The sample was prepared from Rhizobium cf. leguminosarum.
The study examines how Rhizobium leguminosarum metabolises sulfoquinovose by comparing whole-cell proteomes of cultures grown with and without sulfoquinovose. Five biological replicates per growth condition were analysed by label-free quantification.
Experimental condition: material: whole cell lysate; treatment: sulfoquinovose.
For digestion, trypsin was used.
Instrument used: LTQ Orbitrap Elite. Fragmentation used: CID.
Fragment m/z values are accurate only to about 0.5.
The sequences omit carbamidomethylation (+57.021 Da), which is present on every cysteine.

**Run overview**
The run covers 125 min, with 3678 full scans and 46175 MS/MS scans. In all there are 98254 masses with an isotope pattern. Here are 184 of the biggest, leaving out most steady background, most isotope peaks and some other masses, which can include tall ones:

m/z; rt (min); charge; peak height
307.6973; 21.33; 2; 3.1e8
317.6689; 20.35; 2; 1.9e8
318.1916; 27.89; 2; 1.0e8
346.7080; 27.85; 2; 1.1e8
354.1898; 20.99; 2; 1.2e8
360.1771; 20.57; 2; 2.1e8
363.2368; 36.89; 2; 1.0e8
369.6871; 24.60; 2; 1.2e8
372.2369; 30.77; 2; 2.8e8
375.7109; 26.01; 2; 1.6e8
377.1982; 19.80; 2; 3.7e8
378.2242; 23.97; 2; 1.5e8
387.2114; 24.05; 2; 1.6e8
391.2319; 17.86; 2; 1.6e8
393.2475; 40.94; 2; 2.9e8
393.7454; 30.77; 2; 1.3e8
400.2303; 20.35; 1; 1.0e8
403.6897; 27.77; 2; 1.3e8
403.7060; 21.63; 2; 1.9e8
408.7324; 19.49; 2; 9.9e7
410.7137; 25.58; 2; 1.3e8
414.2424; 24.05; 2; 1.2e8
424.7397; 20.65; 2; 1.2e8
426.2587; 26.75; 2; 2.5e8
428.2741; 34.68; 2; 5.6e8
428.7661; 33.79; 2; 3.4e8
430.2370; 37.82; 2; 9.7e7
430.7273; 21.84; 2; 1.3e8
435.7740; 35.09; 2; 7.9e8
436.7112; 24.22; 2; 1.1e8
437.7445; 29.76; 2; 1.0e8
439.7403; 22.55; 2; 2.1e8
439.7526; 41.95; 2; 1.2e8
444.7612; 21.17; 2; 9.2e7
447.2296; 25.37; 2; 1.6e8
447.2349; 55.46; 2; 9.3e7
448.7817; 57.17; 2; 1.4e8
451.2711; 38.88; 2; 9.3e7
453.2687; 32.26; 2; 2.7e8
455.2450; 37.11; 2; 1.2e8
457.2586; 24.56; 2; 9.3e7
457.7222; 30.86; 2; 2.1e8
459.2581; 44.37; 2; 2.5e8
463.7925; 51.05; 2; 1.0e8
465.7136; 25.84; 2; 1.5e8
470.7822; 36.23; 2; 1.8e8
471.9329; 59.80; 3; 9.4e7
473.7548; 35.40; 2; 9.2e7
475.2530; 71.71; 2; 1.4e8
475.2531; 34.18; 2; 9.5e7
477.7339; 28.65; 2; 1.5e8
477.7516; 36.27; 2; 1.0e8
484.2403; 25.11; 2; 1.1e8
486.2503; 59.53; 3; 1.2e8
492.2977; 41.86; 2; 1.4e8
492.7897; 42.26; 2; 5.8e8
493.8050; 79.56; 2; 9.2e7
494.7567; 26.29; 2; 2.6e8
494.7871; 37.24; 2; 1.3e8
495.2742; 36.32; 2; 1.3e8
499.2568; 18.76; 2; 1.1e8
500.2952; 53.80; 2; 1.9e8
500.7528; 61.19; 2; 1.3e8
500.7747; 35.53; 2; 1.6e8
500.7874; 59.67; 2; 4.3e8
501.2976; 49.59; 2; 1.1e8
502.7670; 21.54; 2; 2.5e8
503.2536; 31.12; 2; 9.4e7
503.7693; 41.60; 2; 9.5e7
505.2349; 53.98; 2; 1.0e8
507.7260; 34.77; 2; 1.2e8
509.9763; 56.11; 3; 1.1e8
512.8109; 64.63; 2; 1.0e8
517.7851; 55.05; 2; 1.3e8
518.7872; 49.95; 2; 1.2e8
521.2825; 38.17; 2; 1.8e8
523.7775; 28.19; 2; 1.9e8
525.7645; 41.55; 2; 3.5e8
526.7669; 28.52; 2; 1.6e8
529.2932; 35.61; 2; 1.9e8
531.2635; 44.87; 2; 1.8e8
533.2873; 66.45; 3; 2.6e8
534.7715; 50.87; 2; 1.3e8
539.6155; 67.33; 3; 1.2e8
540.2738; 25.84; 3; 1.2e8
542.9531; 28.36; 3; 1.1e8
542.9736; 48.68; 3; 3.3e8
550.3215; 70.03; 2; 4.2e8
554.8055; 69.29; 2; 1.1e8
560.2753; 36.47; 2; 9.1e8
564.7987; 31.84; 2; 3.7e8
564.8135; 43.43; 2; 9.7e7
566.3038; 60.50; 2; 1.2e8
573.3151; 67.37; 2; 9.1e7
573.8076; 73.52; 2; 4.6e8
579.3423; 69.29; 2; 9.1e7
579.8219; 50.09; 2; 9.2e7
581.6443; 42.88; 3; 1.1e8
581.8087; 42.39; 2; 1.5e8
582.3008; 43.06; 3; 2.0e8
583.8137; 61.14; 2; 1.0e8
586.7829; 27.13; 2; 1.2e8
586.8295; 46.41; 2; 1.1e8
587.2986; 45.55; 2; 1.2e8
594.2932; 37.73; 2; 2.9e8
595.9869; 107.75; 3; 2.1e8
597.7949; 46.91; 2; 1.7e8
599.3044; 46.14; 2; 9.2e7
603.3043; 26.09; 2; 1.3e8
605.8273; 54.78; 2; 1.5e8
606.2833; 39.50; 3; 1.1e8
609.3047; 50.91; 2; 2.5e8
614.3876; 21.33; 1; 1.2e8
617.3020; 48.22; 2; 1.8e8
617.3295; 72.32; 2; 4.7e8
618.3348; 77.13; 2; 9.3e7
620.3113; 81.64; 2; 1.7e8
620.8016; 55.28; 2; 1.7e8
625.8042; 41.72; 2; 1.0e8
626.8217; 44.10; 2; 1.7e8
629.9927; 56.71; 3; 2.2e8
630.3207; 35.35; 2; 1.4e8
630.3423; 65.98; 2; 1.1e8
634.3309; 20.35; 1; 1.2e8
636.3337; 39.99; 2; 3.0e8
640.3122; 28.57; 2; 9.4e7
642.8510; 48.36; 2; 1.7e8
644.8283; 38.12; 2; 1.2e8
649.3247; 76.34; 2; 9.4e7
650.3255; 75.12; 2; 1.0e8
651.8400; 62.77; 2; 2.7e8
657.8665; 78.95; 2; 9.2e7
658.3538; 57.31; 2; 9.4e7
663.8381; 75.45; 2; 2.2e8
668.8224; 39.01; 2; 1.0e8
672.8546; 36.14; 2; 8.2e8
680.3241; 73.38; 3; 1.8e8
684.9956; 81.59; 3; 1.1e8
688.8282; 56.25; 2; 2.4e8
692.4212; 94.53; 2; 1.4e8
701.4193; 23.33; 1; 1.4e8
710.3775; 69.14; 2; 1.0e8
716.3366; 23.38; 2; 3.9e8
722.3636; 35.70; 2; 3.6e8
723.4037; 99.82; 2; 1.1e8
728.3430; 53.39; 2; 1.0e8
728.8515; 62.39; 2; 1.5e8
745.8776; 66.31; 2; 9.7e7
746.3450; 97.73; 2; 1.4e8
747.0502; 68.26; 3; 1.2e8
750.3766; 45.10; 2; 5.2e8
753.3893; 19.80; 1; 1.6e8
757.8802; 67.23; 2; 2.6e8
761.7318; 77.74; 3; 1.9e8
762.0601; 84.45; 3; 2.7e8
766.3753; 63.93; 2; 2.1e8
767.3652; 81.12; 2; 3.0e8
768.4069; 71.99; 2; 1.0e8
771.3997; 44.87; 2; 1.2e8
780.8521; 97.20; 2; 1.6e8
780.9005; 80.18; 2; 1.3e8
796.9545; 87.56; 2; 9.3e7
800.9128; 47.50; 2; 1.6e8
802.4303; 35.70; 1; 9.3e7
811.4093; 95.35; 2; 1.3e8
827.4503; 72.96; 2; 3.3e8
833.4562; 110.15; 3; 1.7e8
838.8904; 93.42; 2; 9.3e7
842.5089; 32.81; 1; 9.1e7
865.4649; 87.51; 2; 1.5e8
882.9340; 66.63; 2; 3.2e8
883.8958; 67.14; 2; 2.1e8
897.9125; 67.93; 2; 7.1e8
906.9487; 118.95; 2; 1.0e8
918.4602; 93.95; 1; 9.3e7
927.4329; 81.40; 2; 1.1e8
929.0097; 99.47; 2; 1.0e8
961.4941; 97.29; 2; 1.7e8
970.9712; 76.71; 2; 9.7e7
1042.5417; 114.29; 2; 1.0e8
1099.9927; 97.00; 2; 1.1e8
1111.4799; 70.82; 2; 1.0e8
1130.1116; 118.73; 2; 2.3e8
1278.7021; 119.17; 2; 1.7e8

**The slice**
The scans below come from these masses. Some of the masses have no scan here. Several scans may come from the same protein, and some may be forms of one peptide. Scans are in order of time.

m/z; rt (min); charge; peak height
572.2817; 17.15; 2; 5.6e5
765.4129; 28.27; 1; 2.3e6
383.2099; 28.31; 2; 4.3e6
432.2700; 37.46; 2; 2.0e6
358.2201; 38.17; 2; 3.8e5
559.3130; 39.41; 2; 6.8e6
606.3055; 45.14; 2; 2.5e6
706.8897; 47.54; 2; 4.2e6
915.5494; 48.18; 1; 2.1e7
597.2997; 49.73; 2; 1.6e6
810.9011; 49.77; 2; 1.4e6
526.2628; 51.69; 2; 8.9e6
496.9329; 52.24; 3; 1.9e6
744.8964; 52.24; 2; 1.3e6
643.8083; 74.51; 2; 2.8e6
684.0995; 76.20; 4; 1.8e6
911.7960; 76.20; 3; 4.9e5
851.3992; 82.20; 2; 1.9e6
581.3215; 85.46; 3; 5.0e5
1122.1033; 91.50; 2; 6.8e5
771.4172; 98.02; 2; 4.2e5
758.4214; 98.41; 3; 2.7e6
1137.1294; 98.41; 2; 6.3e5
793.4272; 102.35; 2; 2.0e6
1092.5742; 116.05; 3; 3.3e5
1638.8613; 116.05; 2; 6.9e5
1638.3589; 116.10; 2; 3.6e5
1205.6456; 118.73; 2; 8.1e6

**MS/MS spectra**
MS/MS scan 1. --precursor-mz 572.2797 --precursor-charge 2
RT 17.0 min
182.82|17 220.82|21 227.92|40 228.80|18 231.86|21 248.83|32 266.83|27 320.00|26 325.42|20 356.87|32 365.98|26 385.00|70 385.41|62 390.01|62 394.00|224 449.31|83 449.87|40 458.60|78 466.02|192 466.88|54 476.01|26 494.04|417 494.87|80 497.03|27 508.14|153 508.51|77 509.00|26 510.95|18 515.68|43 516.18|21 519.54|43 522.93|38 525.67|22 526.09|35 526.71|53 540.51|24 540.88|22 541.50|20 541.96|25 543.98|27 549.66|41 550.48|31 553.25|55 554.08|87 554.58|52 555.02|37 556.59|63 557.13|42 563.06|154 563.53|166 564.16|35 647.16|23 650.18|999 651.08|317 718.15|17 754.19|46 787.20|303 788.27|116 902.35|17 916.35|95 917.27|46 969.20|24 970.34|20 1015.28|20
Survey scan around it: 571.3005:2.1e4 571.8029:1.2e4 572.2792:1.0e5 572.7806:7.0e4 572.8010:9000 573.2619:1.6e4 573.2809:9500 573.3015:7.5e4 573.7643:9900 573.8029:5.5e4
Sequence: GAVEHPYSQR, probability 99%
Assignments: 650.18: y5, 494.04: b5, 651.08: y5 13C, 787.20: y6, 394.00: y6 2+, 466.02: a5, 563.06: precursor-H2O 2+, 508.14: y8 2+, 788.27: y6 13C, 916.35: y7, 494.87: b5 13C, 390.01: y3, 553.25: y4, 754.19: b7, 917.27: y7 13C, 227.92: b3, 476.01: b5-H2O, 969.20: b9

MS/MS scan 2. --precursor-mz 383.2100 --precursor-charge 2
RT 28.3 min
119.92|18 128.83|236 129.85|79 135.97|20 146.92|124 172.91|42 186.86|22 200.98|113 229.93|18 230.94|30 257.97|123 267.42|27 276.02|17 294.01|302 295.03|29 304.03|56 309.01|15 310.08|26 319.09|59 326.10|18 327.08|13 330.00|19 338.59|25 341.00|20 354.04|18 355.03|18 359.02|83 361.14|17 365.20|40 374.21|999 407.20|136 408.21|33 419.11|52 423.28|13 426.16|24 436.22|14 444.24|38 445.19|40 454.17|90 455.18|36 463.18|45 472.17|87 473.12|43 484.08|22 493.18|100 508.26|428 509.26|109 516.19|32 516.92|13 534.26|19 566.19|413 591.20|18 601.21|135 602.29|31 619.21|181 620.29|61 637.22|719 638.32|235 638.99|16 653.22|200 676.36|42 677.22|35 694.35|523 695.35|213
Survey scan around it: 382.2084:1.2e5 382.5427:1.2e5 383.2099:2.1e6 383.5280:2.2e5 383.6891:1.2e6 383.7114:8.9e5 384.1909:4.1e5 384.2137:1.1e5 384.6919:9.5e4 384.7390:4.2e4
Sequence: AGETIFK, probability 99%
Assignments: 374.21: precursor-H2O 2+, 637.22: y5, 694.35: y6, 508.26: y4, 294.01: y2, 128.83: b2, 638.32: y5 13C, 695.35: y6 13C, 619.21: b6, 407.20: y3, 601.21: b6-H2O, 146.92: y1, 257.97: b3, 509.26: y4 13C, 454.17: b5-H2O, 472.17: b5, 359.02: b4, 319.09: y5 2+, 676.36: y6-H2O, 455.18: b5-H2O 13C, 408.21: y3 13C, 602.29: b6-H2O 13C

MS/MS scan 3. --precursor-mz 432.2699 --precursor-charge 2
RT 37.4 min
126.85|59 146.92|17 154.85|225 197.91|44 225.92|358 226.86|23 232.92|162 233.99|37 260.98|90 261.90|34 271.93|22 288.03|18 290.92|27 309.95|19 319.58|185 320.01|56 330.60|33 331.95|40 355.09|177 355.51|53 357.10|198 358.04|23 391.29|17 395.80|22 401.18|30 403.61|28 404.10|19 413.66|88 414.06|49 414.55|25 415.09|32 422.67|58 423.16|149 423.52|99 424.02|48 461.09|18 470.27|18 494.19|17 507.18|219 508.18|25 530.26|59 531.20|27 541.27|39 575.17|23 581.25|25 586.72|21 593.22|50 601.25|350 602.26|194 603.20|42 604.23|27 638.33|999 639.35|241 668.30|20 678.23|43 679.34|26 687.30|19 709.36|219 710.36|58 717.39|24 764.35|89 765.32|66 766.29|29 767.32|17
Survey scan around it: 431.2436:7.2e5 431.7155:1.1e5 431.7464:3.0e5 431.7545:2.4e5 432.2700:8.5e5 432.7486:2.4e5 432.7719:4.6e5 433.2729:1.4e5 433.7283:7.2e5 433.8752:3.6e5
Sequence: GPAPAIPLK, probability 99%
Assignments: 638.33: y6, 225.92: b3, 639.35: y6 13C, 154.85: b2, 709.36: y7, 507.18: b6, 357.10: y3, 319.58: y6 2+, 355.09: y7 2+, 423.16: precursor-H2O 2+, 710.36: y7 13C, 197.91: a3, 541.27: y5, 403.61: y8 2+, 604.23: b7, 508.18: b6 13C, 717.39: b8, 358.04: y3 13C

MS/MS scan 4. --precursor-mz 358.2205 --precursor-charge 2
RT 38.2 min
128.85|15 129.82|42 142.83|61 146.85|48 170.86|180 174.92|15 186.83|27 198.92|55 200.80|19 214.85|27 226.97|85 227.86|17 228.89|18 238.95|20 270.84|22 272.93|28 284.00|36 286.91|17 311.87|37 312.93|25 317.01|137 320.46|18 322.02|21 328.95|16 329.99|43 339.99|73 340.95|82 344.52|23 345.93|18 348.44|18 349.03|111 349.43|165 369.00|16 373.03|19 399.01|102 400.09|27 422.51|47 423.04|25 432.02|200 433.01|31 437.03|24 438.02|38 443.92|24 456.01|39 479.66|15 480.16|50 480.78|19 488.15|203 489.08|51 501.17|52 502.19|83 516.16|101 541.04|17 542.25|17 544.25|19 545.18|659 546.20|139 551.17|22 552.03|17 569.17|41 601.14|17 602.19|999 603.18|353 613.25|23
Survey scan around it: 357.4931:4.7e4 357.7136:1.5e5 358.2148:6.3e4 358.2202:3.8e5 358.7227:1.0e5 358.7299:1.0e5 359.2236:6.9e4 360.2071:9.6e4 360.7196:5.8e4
Sequence: LGIDGLK, probability 20%; or LGIDGIK, probability 20%; or IGIDGLK, probability 20%; or IGLDIGK, probability 15%
Assignments (best match): 602.19: y6, 545.18: y5, 603.18: y6 13C, 432.02: y4, 170.86: b2, 546.20: y5 13C, 317.01: y3, 349.03: precursor-H2O 2+, 399.01: b4, 142.83: a2, 146.85: y1, 569.17: b6, 456.01: b5, 438.02: b5-H2O, 284.00: b3, 433.01: y4 13C, 400.09: b4 13C, 551.17: b6-H2O

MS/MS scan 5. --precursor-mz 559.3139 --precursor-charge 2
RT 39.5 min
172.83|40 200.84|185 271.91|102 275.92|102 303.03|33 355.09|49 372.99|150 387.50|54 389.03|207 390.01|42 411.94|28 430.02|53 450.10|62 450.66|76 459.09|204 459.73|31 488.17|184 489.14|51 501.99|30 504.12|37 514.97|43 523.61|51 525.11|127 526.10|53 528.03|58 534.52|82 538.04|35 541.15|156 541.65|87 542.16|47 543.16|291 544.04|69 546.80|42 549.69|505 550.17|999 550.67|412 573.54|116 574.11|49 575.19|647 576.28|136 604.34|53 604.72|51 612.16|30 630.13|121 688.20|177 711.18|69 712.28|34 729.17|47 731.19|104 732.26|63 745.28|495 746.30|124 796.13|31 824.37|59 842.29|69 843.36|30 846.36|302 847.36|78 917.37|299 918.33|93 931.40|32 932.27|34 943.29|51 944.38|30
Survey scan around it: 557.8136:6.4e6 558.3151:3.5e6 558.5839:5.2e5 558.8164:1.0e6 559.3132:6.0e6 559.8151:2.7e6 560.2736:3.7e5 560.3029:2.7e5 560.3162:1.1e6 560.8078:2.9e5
Sequence: AEATGISVITR, probability 99%
Assignments: 550.17: precursor-H2O 2+, 575.19: y5, 745.28: y7, 846.36: y8, 917.37: y9, 543.16: b6, 389.03: y3, 459.09: y9 2+, 200.84: b2, 488.17: y4, 688.20: y6, 372.99: b4, 576.28: y5 13C, 525.11: b6-H2O, 746.30: y7 13C, 630.13: b7, 271.91: b3, 275.92: y2, 918.33: y9 13C, 847.36: y8 13C, 544.04: b6 13C, 842.29: b9, 711.18: b8-H2O, 824.37: b9-H2O, 526.10: b6-H2O 13C, 430.02: b5, 489.14: y4 13C, 943.29: b10, 523.61: y10 2+, 355.09: b4-H2O, 729.17: b8, 390.01: y3 13C, 172.83: a2, 712.28: b8-H2O 13C, 843.36: b9 13C, 944.38: b10 13C, 612.16: b7-H2O, 411.94: b5-H2O

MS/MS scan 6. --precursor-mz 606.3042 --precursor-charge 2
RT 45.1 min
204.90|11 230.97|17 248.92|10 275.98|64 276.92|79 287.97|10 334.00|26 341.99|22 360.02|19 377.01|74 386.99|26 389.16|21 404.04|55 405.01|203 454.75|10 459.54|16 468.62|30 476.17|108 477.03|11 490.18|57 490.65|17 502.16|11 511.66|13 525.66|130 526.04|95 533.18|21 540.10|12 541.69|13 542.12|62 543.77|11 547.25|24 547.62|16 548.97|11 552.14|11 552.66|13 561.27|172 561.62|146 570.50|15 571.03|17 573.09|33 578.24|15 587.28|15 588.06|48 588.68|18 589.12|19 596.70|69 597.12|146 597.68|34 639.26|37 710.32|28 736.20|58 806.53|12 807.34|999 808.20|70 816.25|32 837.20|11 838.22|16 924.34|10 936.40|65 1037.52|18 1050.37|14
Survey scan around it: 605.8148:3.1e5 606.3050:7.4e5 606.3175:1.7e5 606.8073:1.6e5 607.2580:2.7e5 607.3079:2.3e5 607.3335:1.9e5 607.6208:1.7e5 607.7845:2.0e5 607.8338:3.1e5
Sequence: AGFEPAYSTIR, probability 99%
Assignments: 807.34: y7, 405.01: b4, 597.12: precursor-H2O 2+, 561.62: y10-H2O 2+, 476.17: y4, 377.01: a4, 808.20: y7 13C, 936.40: y8, 275.98: b3, 542.12: y9 2+, 736.20: b7, 404.04: y7 2+, 639.26: y5, 573.09: b6, 468.62: y8 2+, 710.32: y6, 386.99: b4-H2O, 533.18: y9-H2O 2+, 389.16: y3, 477.03: y4 13C

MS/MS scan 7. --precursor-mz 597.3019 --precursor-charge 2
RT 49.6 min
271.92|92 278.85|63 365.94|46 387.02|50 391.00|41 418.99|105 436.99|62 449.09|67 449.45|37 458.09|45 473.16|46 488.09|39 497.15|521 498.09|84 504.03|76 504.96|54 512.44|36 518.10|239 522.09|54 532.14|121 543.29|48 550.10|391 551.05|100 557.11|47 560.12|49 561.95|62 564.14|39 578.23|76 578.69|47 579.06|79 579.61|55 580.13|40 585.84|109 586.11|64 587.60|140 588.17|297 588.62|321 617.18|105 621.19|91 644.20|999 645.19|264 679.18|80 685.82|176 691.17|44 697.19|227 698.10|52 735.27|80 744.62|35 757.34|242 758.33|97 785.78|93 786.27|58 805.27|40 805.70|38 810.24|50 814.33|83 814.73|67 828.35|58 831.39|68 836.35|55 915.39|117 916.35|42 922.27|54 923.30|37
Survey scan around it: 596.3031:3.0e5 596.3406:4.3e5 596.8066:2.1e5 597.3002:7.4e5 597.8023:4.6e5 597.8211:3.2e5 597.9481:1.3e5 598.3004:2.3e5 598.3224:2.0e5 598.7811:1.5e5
Sequence: YDSAIFPQPR, probability 99%
Assignments: 644.20: y5, 497.15: y4, 550.10: b5, 588.62: precursor-H2O 2+, 645.19: y5 13C, 757.34: y6, 697.19: b6, 532.14: b5-H2O, 915.39: y8, 418.99: b4-H2O, 551.05: b5 13C, 758.33: y6 13C, 271.92: y2, 498.09: y4 13C, 679.18: b6-H2O, 436.99: b4, 828.35: y7, 922.27: b8, 698.10: b6 13C, 365.94: b3, 916.35: y8 13C, 923.30: b8 13C

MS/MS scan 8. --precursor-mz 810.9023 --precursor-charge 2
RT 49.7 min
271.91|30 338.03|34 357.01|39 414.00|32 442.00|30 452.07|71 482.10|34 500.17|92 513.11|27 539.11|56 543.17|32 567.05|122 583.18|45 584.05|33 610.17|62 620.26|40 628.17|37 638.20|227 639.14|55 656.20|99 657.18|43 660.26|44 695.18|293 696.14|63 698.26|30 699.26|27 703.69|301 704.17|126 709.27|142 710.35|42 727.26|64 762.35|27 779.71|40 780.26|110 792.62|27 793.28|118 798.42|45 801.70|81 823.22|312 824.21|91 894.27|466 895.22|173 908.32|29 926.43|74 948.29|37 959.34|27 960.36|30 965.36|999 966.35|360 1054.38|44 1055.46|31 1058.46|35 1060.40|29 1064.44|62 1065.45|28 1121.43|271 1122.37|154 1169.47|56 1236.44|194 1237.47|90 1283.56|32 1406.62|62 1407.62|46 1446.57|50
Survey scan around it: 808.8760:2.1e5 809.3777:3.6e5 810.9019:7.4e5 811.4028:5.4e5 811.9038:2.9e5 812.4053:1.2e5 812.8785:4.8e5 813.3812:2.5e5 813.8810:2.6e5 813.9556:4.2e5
Sequence: TIGLDGVAAQQDNYR, probability 99%
Assignments: 965.36: y8, 894.27: y7, 966.35: y8 13C, 823.22: y6, 703.69: y13 2+, 695.18: y5, 1121.43: y10, 638.20: b7-H2O, 1236.44: y11, 895.22: y7 13C, 1122.37: y10 13C, 709.27: b8-H2O, 567.05: y4, 780.26: b9-H2O, 656.20: b7, 500.17: b5, 824.21: y6 13C, 1237.47: y11 13C, 801.70: precursor-H2O 2+, 926.43: b10, 452.07: y3, 727.26: b8, 696.14: y5 13C, 1406.62: y13, 1064.44: y9, 1169.47: b12, 539.11: b6-H2O, 639.14: b7-H2O 13C, 1446.57: b14, 1407.62: y13 13C, 798.42: b9, 1054.38: b11, 657.18: b7 13C, 710.35: b8-H2O 13C, 948.29: y8-NH3, 338.03: y2, 482.10: b5-H2O, 1283.56: b13, 1055.46: b11 13C, 271.91: b3, 908.32: b10-H2O, 1065.45: y9 13C

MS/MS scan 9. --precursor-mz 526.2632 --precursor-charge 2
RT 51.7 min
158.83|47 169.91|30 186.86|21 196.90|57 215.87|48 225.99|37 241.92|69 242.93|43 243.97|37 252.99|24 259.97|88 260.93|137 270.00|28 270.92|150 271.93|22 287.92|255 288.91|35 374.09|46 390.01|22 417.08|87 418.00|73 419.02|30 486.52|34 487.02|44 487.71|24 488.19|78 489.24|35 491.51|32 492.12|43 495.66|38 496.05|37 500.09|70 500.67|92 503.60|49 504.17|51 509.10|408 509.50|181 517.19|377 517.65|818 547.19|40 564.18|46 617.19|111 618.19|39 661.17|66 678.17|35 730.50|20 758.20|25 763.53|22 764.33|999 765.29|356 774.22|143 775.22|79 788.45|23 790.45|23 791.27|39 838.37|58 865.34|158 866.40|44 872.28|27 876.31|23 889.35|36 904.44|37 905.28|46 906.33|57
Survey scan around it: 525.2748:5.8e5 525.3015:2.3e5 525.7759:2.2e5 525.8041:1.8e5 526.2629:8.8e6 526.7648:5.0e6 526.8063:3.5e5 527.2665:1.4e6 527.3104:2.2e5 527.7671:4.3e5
Sequence: WTFENLNK, probability 99%
Assignments: 764.33: y6, 517.19: precursor-H2O 2+, 765.29: y6 13C, 287.92: b2, 865.34: y7, 774.22: b6-NH3, 260.93: y2, 617.19: y5, 259.97: a2, 417.08: b3-H2O, 775.22: b6-NH3 13C, 488.19: y4, 661.17: b5-NH3, 905.28: b7, 374.09: y3, 564.18: b4, 866.40: y7 13C, 618.19: y5 13C, 791.27: b6, 678.17: b5, 489.24: y4 13C, 270.00: b2-H2O

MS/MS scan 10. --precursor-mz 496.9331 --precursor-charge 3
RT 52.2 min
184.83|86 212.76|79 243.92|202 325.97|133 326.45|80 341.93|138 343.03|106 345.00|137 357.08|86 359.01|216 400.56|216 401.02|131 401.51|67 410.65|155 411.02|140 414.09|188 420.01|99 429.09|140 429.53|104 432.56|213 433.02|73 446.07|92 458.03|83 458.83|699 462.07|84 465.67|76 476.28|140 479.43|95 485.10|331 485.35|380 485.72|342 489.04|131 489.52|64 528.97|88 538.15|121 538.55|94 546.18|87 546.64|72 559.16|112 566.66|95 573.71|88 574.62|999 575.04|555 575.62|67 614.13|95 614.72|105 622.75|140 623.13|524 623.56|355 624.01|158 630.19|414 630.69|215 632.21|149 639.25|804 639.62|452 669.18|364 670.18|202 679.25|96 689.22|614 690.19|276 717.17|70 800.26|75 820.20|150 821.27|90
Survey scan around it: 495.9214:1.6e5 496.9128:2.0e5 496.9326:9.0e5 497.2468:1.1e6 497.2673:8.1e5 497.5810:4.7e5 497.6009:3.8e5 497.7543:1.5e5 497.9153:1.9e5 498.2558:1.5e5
Sequence: KDVPGTAMGFAGLPK, probability 99%
Assignments: 689.22: y7, 623.13: y13 2+ or b13 2+, 669.18: b7, 485.10: y5, 690.19: y7 13C, 400.56: b8 2+, 243.92: b2 or y2, 670.18: b7 13C, 414.09: y4, 410.65: y8 2+, 820.20: y8, 632.21: y6, 429.09: b9 2+, 345.00: y7 2+, 325.97: b3-NH3 or b7-H2O 2+, 538.15: b11 2+, 566.66: b12 2+, 446.07: y9 2+, 821.27: y8 13C, 573.71: y12 2+, 357.08: y3, 800.26: b8

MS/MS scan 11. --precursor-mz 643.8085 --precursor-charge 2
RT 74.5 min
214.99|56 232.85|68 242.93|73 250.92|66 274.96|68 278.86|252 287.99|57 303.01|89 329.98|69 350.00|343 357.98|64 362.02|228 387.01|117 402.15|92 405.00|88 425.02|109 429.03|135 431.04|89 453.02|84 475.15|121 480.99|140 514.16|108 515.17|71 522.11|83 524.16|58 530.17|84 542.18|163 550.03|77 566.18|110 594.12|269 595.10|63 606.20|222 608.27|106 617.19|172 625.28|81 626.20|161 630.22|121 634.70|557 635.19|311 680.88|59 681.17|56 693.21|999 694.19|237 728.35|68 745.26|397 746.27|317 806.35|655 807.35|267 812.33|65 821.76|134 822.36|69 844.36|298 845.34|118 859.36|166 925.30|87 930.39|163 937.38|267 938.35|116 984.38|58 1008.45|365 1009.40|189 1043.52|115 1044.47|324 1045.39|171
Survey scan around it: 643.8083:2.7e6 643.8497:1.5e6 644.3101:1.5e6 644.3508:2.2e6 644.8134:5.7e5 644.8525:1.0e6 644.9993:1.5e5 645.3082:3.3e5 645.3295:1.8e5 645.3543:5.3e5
Sequence: YDAMLSMLSAGK, probability 98%
Assignments: 693.21: y7, 806.35: y8, 634.70: precursor-H2O 2+, 1008.45: y10, 350.00: b3, 594.12: b5, 807.35: y8 13C, 937.38: y9, 278.86: b2, 694.19: y7 13C, 362.02: y4, 606.20: y6, 1009.40: y10 13C, 480.99: b4, 475.15: y5, 938.35: y9 13C, 566.18: a5, 925.30: b8, 453.02: a4, 274.96: y3, 250.92: a2, 812.33: b7, 595.10: b5 13C, 984.38: a9, 681.17: b6

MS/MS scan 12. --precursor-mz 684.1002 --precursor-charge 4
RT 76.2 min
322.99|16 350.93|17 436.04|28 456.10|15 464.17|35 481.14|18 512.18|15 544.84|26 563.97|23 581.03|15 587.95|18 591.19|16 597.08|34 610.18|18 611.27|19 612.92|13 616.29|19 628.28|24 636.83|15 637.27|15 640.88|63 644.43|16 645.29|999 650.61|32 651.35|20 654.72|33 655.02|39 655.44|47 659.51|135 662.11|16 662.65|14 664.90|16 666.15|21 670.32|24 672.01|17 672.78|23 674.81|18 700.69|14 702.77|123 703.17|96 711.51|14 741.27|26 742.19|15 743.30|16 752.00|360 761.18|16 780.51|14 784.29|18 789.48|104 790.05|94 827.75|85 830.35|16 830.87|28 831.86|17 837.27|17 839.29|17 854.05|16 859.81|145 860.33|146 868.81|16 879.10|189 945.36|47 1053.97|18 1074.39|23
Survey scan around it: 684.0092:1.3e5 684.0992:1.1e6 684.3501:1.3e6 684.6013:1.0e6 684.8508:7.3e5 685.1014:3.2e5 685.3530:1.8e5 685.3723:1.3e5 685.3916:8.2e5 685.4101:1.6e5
Sequence: VGPNLFGVVDRPIASHEGFAYSAAMK, probability 99%
Assignments: 752.00: y21 3+, 879.10: y25 3+, 702.77: y20 3+, 789.48: y22 3+, 827.75: y23 3+, 945.36: y9, 464.17: b5-NH3, 741.27: y7, 628.28: b6, 670.32: y6, 1074.39: y10, 742.19: y7 13C

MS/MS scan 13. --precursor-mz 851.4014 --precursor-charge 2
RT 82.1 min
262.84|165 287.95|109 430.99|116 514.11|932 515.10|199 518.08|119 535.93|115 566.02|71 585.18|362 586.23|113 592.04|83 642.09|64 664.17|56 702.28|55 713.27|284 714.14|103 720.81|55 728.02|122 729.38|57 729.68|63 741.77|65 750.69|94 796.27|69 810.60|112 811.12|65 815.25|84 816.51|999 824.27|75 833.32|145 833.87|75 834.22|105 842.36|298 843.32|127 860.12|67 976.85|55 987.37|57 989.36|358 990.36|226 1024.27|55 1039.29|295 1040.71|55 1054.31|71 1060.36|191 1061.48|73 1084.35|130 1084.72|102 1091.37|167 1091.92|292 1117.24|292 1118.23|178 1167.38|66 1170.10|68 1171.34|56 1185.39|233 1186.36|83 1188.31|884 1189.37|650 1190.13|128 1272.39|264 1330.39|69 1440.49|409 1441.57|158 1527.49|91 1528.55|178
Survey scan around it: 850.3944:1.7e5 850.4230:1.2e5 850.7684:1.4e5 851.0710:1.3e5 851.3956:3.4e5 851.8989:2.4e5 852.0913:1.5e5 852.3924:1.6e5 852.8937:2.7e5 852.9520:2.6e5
Sequence: AMFYEAFEQAPEIR, probability 99%
Assignments: 514.11: y4, 1188.31: b10, 585.18: y5, 989.36: y8, 1117.24: b9, 713.27: y6 or b6, 990.36: y8 13C, 515.10: y4 13C, 1060.36: y9, 1118.23: b9 13C, 586.23: y5 13C, 287.95: y2, 750.69: y12 2+, 1527.49: b13, 824.27: y7-H2O, 1061.48: y9 13C, 860.12: b7, 642.09: b5

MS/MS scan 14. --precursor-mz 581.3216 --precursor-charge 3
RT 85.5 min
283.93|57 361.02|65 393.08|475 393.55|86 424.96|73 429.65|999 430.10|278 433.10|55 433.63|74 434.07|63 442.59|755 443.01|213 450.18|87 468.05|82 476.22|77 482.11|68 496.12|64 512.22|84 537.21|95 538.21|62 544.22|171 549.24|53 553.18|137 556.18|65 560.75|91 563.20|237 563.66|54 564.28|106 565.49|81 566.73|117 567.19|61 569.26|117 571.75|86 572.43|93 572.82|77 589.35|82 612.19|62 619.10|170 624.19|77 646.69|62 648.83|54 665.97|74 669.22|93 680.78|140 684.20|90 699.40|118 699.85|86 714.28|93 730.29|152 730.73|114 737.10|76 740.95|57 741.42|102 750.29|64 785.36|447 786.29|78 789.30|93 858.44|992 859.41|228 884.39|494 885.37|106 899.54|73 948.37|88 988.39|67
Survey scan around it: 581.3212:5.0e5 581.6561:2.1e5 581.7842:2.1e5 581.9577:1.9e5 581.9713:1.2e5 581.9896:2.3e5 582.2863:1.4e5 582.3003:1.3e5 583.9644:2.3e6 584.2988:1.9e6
Sequence: RVSLEEAVPALMALDK, probability 70%
Assignments: 429.65: y8 2+, 858.44: y8, 442.59: b8 2+, 884.39: b8, 393.08: b7 2+, 785.36: b7, 859.41: y8 13C, 885.37: b8 13C, 714.28: b6, 684.20: b13 2+, 786.29: b7 13C, 567.19: b5-H2O, 740.95: b14 2+, 648.83: b12 2+

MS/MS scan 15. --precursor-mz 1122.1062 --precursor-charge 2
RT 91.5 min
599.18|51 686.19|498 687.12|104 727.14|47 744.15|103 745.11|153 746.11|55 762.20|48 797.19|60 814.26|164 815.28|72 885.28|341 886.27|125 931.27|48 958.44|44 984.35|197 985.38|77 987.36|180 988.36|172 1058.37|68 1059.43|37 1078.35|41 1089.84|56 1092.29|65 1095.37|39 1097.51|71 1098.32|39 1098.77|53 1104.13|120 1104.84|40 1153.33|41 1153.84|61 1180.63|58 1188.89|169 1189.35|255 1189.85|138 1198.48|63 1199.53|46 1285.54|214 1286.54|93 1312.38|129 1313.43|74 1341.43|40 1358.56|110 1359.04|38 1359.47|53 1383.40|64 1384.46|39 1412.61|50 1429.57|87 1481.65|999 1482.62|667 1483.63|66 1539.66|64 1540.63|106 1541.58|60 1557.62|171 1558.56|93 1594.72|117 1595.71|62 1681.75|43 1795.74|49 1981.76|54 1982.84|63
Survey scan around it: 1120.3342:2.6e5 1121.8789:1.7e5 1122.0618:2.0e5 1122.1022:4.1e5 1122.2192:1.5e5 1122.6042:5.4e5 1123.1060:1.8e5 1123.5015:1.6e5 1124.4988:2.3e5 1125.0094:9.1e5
Sequence: YGGVANSLPVSTLVAQPVLDSR, probability 99%
Assignments: 1481.65: y14, 1482.62: y14 13C, 686.19: y6, 885.28: y8, 1285.54: y12, 984.35: y9, 1557.62: b16, 814.26: y7, 745.11: b8-NH3, 886.27: y8 13C, 1594.72: y15, 1358.56: b14, 1540.63: b16-NH3, 687.12: y6 13C, 744.15: b8-H2O, 1286.54: y12 13C, 1558.56: b16 13C, 1429.57: b15, 985.38: y9 13C, 815.28: y7 13C, 1097.51: y10, 1539.66: b16-H2O, 1982.84: b20 13C, 1198.48: y11, 1595.71: y15 13C, 1541.58: b16-NH3 13C, 797.19: y7-NH3, 1180.63: y11-H2O, 746.11: b8-NH3 13C, 1981.76: b20, 1412.61: b15-NH3, 1795.74: y17, 762.20: b8, 1199.53: y11 13C, 958.44: b10, 1681.75: y16, 1341.43: b14-NH3, 1098.32: y10 13C

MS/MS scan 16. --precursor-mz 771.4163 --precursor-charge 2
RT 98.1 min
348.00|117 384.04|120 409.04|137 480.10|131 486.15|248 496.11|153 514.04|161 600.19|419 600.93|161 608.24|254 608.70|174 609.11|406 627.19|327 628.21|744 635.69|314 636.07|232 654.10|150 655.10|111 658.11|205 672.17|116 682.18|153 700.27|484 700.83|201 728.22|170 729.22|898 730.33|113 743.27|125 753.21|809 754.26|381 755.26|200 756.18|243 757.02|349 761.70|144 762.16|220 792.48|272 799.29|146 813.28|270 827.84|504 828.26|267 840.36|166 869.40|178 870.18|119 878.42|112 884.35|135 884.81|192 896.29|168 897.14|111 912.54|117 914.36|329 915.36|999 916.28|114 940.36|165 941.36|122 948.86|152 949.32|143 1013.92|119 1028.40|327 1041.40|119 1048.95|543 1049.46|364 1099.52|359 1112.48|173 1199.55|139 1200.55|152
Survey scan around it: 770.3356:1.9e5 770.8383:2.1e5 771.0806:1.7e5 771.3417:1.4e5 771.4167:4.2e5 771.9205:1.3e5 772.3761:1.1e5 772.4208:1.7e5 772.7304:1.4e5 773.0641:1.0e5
Sequence: ESLIALWTPDQLR, probability 55%
Assignments: 915.36: y7, 729.22: y6, 628.21: y5, 1099.52: y9, 914.36: b8, 627.19: b6, 1028.40: y8, 813.28: b7, 486.15: a5, 762.16: precursor-H2O 2+, 896.29: b8-H2O, 514.04: b5 or y4-NH3, 496.11: b5-H2O, 916.28: y7 13C, 730.33: y6 13C, 897.14: b8-H2O 13C

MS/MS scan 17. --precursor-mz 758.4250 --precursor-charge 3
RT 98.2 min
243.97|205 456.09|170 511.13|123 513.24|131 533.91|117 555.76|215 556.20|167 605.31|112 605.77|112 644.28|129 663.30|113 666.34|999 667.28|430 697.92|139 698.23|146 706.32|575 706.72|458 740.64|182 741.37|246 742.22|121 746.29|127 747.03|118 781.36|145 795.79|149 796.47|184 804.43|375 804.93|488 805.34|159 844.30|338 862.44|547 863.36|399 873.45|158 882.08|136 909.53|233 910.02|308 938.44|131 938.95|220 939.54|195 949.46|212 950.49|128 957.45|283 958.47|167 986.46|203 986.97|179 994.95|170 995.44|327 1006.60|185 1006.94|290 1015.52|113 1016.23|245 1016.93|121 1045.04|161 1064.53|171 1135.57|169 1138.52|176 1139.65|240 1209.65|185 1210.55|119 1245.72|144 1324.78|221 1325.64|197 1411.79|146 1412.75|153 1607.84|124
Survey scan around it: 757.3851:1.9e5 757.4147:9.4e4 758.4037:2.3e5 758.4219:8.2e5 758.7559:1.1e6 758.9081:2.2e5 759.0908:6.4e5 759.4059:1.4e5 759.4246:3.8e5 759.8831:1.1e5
Sequence: ANVILYLHTLADSPVPLPDPK, probability 99%
Assignments: 666.34: y6, 706.32: b13 2+, 862.44: y8, 804.93: b15 2+, 667.28: y6 13C, 995.44: y18 2+, 909.53: b17 2+, 1324.78: b12, 938.95: y17 2+, 949.46: y9, 243.97: y2, 1325.64: b12 13C, 1006.60: b19-H2O 2+, 1209.65: b11, 1138.52: b10, 1064.53: y10, 456.09: y4, 1135.57: y11, 1045.04: y19 2+, 1412.75: b13 13C, 1411.79: b13, 882.08: y16 2+, 513.24: b9 2+, 950.49: y9 13C, 1607.84: b15, 511.13: b5, 1210.55: b11 13C, 533.91: y15 3+, 1015.52: b19 2+, 663.30: b12 2+, 605.31: b11 2+

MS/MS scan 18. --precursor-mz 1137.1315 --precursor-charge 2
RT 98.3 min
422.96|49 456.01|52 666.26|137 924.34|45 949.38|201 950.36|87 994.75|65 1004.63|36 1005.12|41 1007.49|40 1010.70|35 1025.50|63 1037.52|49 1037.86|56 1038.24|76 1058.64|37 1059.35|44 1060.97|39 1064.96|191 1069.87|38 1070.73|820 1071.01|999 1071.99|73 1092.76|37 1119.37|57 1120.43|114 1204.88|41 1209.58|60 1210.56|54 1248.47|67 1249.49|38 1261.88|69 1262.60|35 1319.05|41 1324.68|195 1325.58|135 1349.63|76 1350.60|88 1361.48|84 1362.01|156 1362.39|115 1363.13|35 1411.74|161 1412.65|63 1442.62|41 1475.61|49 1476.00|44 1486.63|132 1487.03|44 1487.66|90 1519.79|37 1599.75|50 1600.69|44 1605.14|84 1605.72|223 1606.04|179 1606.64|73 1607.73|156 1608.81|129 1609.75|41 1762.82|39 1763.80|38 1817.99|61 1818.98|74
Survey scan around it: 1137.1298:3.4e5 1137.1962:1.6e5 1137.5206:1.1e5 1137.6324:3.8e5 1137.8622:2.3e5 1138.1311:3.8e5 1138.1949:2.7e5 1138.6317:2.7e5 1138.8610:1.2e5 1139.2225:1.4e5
The same neutral mass as scan 17, in a different charge state and at about the same time. Shared peaks include scan 17's b11, b12, b13, b15, y4, y6 and y9.
Sequence: ANVILYLHTLADSPVPLPDPK, probability 99%
Assignments: 949.38: y9, 1324.68: b12, 1411.74: b13, 1607.73: b15, 666.26: y6, 1325.58: b12 13C, 1486.63: y14, 1608.81: b15 13C, 1120.43: b10-H2O, 950.36: y9 13C, 1349.63: y13, 1818.98: b17 13C, 1248.47: y12, 1025.50: b9, 1412.65: b13 13C, 1817.99: b17, 1209.58: b11, 1210.56: b11 13C, 456.01: y4, 1599.75: y15, 924.34: b8, 1600.69: y15 13C, 1007.49: b9-H2O, 1762.82: y16, 1249.49: y12 13C, 1763.80: y16 13C

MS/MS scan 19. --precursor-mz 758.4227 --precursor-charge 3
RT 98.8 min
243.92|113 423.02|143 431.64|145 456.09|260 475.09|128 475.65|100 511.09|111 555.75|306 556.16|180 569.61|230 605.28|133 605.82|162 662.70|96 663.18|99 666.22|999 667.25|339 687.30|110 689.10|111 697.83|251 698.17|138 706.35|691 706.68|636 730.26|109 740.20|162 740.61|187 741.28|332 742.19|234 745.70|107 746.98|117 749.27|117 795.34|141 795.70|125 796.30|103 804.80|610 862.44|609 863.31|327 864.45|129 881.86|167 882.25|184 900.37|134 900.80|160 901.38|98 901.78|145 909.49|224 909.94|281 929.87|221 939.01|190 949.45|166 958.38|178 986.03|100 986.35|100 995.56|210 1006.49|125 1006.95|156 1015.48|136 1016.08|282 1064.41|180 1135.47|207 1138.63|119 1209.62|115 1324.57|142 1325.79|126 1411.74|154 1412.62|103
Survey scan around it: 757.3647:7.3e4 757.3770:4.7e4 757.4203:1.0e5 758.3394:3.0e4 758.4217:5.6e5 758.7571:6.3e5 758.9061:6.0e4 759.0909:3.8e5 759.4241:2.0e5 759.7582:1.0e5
The same neutral mass as scan 18, at another charge and at about the same time. The peaks in common include that scan's b11, b12, b13, y4, y6 and y9.
Sequence: ANVILYLHTLADSPVPLPDPK, probability 99%
Assignments: 666.22: y6, 706.35: b13 2+, 804.80: b15 2+, 862.44: y8, 667.25: y6 13C, 863.31: y8 13C, 456.09: y4, 569.61: b10 2+, 909.49: b17 2+, 1135.47: y11, 1064.41: y10, 958.38: b18 2+, 881.86: y16 2+, 949.45: y9, 1411.74: b13, 431.64: y8 2+, 1324.57: b12, 795.34: b15-H2O 2+, 1015.48: b19 2+, 900.37: b17-H2O 2+, 605.28: b11 2+, 1006.49: b19-H2O 2+, 1138.63: b10, 1209.62: b11, 243.92: y2, 511.09: b5, 1412.62: b13 13C, 986.03: y18-H2O 2+, 662.70: b12 2+

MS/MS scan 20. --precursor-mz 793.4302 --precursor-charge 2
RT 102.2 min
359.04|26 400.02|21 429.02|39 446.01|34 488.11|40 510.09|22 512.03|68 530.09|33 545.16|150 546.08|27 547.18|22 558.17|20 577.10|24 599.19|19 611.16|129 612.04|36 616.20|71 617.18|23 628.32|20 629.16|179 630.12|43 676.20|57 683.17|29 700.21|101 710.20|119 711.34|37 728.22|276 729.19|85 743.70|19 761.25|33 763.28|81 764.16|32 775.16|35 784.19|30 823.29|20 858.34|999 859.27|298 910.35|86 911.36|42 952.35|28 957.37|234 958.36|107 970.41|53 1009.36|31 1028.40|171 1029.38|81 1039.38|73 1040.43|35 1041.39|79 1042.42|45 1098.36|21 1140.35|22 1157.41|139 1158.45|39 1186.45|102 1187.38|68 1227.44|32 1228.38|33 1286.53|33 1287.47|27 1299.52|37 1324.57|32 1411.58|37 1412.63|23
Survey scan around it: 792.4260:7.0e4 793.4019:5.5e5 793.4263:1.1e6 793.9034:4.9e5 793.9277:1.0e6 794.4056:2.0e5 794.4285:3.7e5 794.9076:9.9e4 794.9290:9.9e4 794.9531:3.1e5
Sequence: VSLEEAVPALMALDK, probability 99%
Assignments: 858.34: y8, 859.27: y8 13C, 728.22: b7, 957.37: y9, 629.16: b6, 1028.40: y10, 1157.41: y11, 611.16: b6-H2O, 710.20: b7-H2O, 958.36: y9 13C, 700.21: y13 2+ or a7, 729.19: b7 13C, 1029.38: y10 13C, 630.12: b6 13C, 1158.45: y11 13C, 711.34: b7-H2O 13C, 1411.58: a14, 612.04: b6-H2O 13C, 446.01: y4, 530.09: a5, 1286.53: y12, 761.25: y7, 1324.57: b13, 1009.36: b10, 1287.47: y12 13C, 577.10: y5, 558.17: b5

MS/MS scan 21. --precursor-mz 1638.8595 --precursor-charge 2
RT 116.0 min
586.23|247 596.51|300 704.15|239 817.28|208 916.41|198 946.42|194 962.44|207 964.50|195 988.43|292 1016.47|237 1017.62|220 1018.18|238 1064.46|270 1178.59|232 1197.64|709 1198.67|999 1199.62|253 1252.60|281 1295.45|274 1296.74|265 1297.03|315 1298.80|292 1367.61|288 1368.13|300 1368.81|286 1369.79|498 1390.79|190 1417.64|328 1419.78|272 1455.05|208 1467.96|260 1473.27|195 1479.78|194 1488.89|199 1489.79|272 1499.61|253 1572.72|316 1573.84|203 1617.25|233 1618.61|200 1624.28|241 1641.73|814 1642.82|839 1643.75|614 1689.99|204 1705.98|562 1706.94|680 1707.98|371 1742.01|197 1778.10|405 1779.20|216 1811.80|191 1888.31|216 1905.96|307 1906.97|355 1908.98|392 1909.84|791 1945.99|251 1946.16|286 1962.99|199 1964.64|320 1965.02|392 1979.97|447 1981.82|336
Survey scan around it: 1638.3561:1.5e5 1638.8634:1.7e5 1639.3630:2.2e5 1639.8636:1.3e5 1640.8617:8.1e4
Sequence: EGFAIVAEEAPAAGGEAAPAVAVPIAQLLASADAK with an M+1 precursor, probability 80%; or EGFAIVAEEAPAAGGEAAPAVAVPIAQ(deam)LLASADAK, probability 10%
A deamidated peptide is hard to tell from a heavier isotope of the unmodified one.
Assignments (best match): 1642.82: b18 13C, 1641.73: b18, 1197.64: y12, 1706.94: y18 13C, 1705.98: y18, 1979.97: b22, 1908.98: b21, 1906.97: y20 13C, 1905.96: y20, 1296.74: y13, 1499.61: b16, 1945.99: y21-NH3, 817.28: b8, 1962.99: y21, 916.41: y9, 946.42: b9

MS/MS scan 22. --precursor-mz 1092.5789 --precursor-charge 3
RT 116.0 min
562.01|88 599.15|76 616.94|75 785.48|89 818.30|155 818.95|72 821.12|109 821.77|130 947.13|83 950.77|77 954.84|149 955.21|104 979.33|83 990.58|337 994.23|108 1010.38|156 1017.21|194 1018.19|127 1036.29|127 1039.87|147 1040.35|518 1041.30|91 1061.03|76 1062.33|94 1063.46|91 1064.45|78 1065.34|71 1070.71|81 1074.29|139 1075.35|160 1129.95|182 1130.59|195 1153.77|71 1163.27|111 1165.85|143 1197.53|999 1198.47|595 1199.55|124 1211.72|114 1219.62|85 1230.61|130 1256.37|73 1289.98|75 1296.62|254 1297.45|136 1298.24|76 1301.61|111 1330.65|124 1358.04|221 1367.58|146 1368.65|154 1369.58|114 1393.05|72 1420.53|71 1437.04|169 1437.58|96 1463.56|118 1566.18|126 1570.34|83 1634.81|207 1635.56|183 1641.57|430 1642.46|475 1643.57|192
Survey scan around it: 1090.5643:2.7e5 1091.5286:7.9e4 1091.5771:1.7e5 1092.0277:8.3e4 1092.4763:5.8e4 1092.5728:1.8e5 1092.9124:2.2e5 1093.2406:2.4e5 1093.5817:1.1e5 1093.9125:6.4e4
Sequence: EGFAIVAEEAPAAGGEAAPAVAVPIAQLLASADAK, probability 90%
Assignments: 1197.53: y12, 1198.47: y12 13C, 1040.35: b23 2+, 1642.46: b18 13C, 1641.57: b18, 990.58: b22 2+, 1296.62: y13, 1358.04: b29 2+, 1634.81: y17, 1017.21: b10, 1129.95: y25 2+, 1010.38: y22 2+, 818.30: y17 2+, 1368.65: y14 13C, 954.84: b21 2+, 1367.58: y14, 1165.85: y26 2+, 1297.45: y13 13C, 821.77: b18 2+, 1018.19: b10 13C, 562.01: y6, 1256.37: b13, 1393.05: b30 2+

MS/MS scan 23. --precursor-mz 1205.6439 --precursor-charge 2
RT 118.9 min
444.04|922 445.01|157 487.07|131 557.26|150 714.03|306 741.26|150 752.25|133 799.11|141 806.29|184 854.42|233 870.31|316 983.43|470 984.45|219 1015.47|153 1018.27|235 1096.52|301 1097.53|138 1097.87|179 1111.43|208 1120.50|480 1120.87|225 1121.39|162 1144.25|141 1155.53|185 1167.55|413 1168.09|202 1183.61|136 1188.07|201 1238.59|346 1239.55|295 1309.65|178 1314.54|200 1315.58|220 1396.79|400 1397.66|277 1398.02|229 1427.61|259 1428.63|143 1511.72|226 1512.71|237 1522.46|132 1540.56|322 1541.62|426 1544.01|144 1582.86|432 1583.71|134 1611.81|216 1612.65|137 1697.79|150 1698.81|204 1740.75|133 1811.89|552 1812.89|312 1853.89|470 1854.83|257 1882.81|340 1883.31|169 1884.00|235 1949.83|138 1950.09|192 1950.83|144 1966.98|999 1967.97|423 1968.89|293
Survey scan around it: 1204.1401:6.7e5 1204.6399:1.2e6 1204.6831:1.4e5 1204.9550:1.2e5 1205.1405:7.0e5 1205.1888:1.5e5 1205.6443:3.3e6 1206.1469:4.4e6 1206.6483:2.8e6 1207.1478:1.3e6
Sequence: IGPLFANDADSAAALLAELIPEAK, probability 99%
Assignments: 1966.98: b20, 444.04: y4, 1811.89: y18, 1120.50: y22 2+, 1853.89: b19, 983.43: y9, 1582.86: y16, 1967.97: b20 13C, 1167.55: y11, 1396.79: y14, 1238.59: y12, 1882.81: y19, 1540.56: b16, 870.31: y8, 1812.89: y18 13C, 1096.52: y10, 1239.55: y12 13C, 1397.66: y14 13C, 1427.61: b15, 1854.83: b19 13C, 1512.71: a16, 1511.72: y15, 984.45: y9 13C, 1611.81: b17, 1314.54: b14, 1155.53: b12-NH3, 1309.65: y13, 445.01: y4 13C, 1015.47: y20 2+, 1697.79: y17, 557.26: y5, 1428.63: b15 13C, 799.11: y7, 1097.53: y10 13C, 1949.83: b20-NH3, 1612.65: b17 13C, 1583.71: y16 13C, 1740.75: b18

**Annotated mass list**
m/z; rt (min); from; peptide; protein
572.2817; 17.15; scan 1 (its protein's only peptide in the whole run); GAVEHPYSQR; Glutathione import ATP-binding protein GsiA (A0A179BM00) (rests on one peptide)
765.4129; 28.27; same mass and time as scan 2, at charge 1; AGETIFK; Cytochrome c family protein (A0A7Y2RA65)
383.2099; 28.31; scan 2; AGETIFK; Cytochrome c family protein (A0A7Y2RA65)
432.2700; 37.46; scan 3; GPAPAIPLK; GCN5 family acetyltransferase (A0A154IGH3)
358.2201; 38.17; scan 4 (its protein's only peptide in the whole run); LGIDGLK (only a guess); TIM barrel protein (A0A6P0D557), if the peptide is right (rests on one peptide)
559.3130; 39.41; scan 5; AEATGISVITR; Alcohol dehydrogenase (A0AAE2MGH9)
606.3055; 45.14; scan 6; AGFEPAYSTIR; GCN5 family acetyltransferase (A0A154IGH3)
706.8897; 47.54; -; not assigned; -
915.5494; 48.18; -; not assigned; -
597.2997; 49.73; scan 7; YDSAIFPQPR; GCN5 family acetyltransferase (A0A154IGH3)
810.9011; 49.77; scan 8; TIGLDGVAAQQDNYR; GCN5 family acetyltransferase (A0A154IGH3)
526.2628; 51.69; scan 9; WTFENLNK; Cytochrome c family protein (A0A7Y2RA65)
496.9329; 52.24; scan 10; KDVPGTAMGFAGLPK; Cytochrome c family protein (A0A7Y2RA65)
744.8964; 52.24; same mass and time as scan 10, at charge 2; KDVPGTAMGFAGLPK; Cytochrome c family protein (A0A7Y2RA65)
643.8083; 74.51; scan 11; YDAMLSMLSAGK; Alcohol dehydrogenase (A0AAE2MGH9)
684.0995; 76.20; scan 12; VGPNLFGVVDRPIASHEGFAYSAAMK; Cytochrome c family protein (A0A7Y2RA65)
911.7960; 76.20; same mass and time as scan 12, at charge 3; VGPNLFGVVDRPIASHEGFAYSAAMK; Cytochrome c family protein (A0A7Y2RA65)
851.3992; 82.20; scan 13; AMFYEAFEQAPEIR; Alcohol dehydrogenase (A0AAE2MGH9)
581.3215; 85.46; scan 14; RVSLEEAVPALMALDK (uncertain); Alcohol dehydrogenase (A0AAE2MGH9), if the peptide is right
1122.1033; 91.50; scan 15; YGGVANSLPVSTLVAQPVLDSR; a variant or close relative of GCN5 family acetyltransferase (A0A154IGH3)
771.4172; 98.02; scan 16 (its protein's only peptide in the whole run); ESLIALWTPDQLR (uncertain); MFS transporter (A0A154IND8), if the peptide is right (rests on one peptide)
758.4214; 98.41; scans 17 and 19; ANVILYLHTLADSPVPLPDPK; Cytochrome c family protein (A0A7Y2RA65)
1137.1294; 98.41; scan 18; ANVILYLHTLADSPVPLPDPK; Cytochrome c family protein (A0A7Y2RA65)
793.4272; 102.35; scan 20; VSLEEAVPALMALDK; Alcohol dehydrogenase (A0AAE2MGH9)
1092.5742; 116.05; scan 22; EGFAIVAEEAPAAGGEAAPAVAVPIAQLLASADAK; a variant or close relative of Cytochrome c family protein (A0A7Y2RA65)
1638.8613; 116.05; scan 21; EGFAIVAEEAPAAGGEAAPAVAVPIAQLLASADAK with an M+1 precursor (uncertain); a variant or close relative of Cytochrome c family protein (A0A7Y2RA65)
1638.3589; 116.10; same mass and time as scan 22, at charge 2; EGFAIVAEEAPAAGGEAAPAVAVPIAQLLASADAK; a variant or close relative of Cytochrome c family protein (A0A7Y2RA65)
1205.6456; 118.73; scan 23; IGPLFANDADSAAALLAELIPEAK; GCN5 family acetyltransferase (A0A154IGH3)

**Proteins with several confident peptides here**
- Scans 2, 9, 10, 12, 17, 18, 19, 21 and 22: 6 peptides of Cytochrome c family protein (HLI17_28065, A0A7Y2RA65, Rhizobium laguerreae) or of its close relatives.
- Scans 3, 6, 7, 8, 15 and 23: 6 peptides of GCN5 family acetyltransferase (A4A59_02745, A0A154IGH3, Rhizobium leguminosarum) or of its close relatives.
- Scans 5, 11, 13 and 20: 4 peptides of Alcohol dehydrogenase (GGE16_001024, A0AAE2MGH9, Rhizobium leguminosarum). These scans cover residues 3-16, 298-309 and 320-345 of its 347 residues. Scan 14 may belong here too.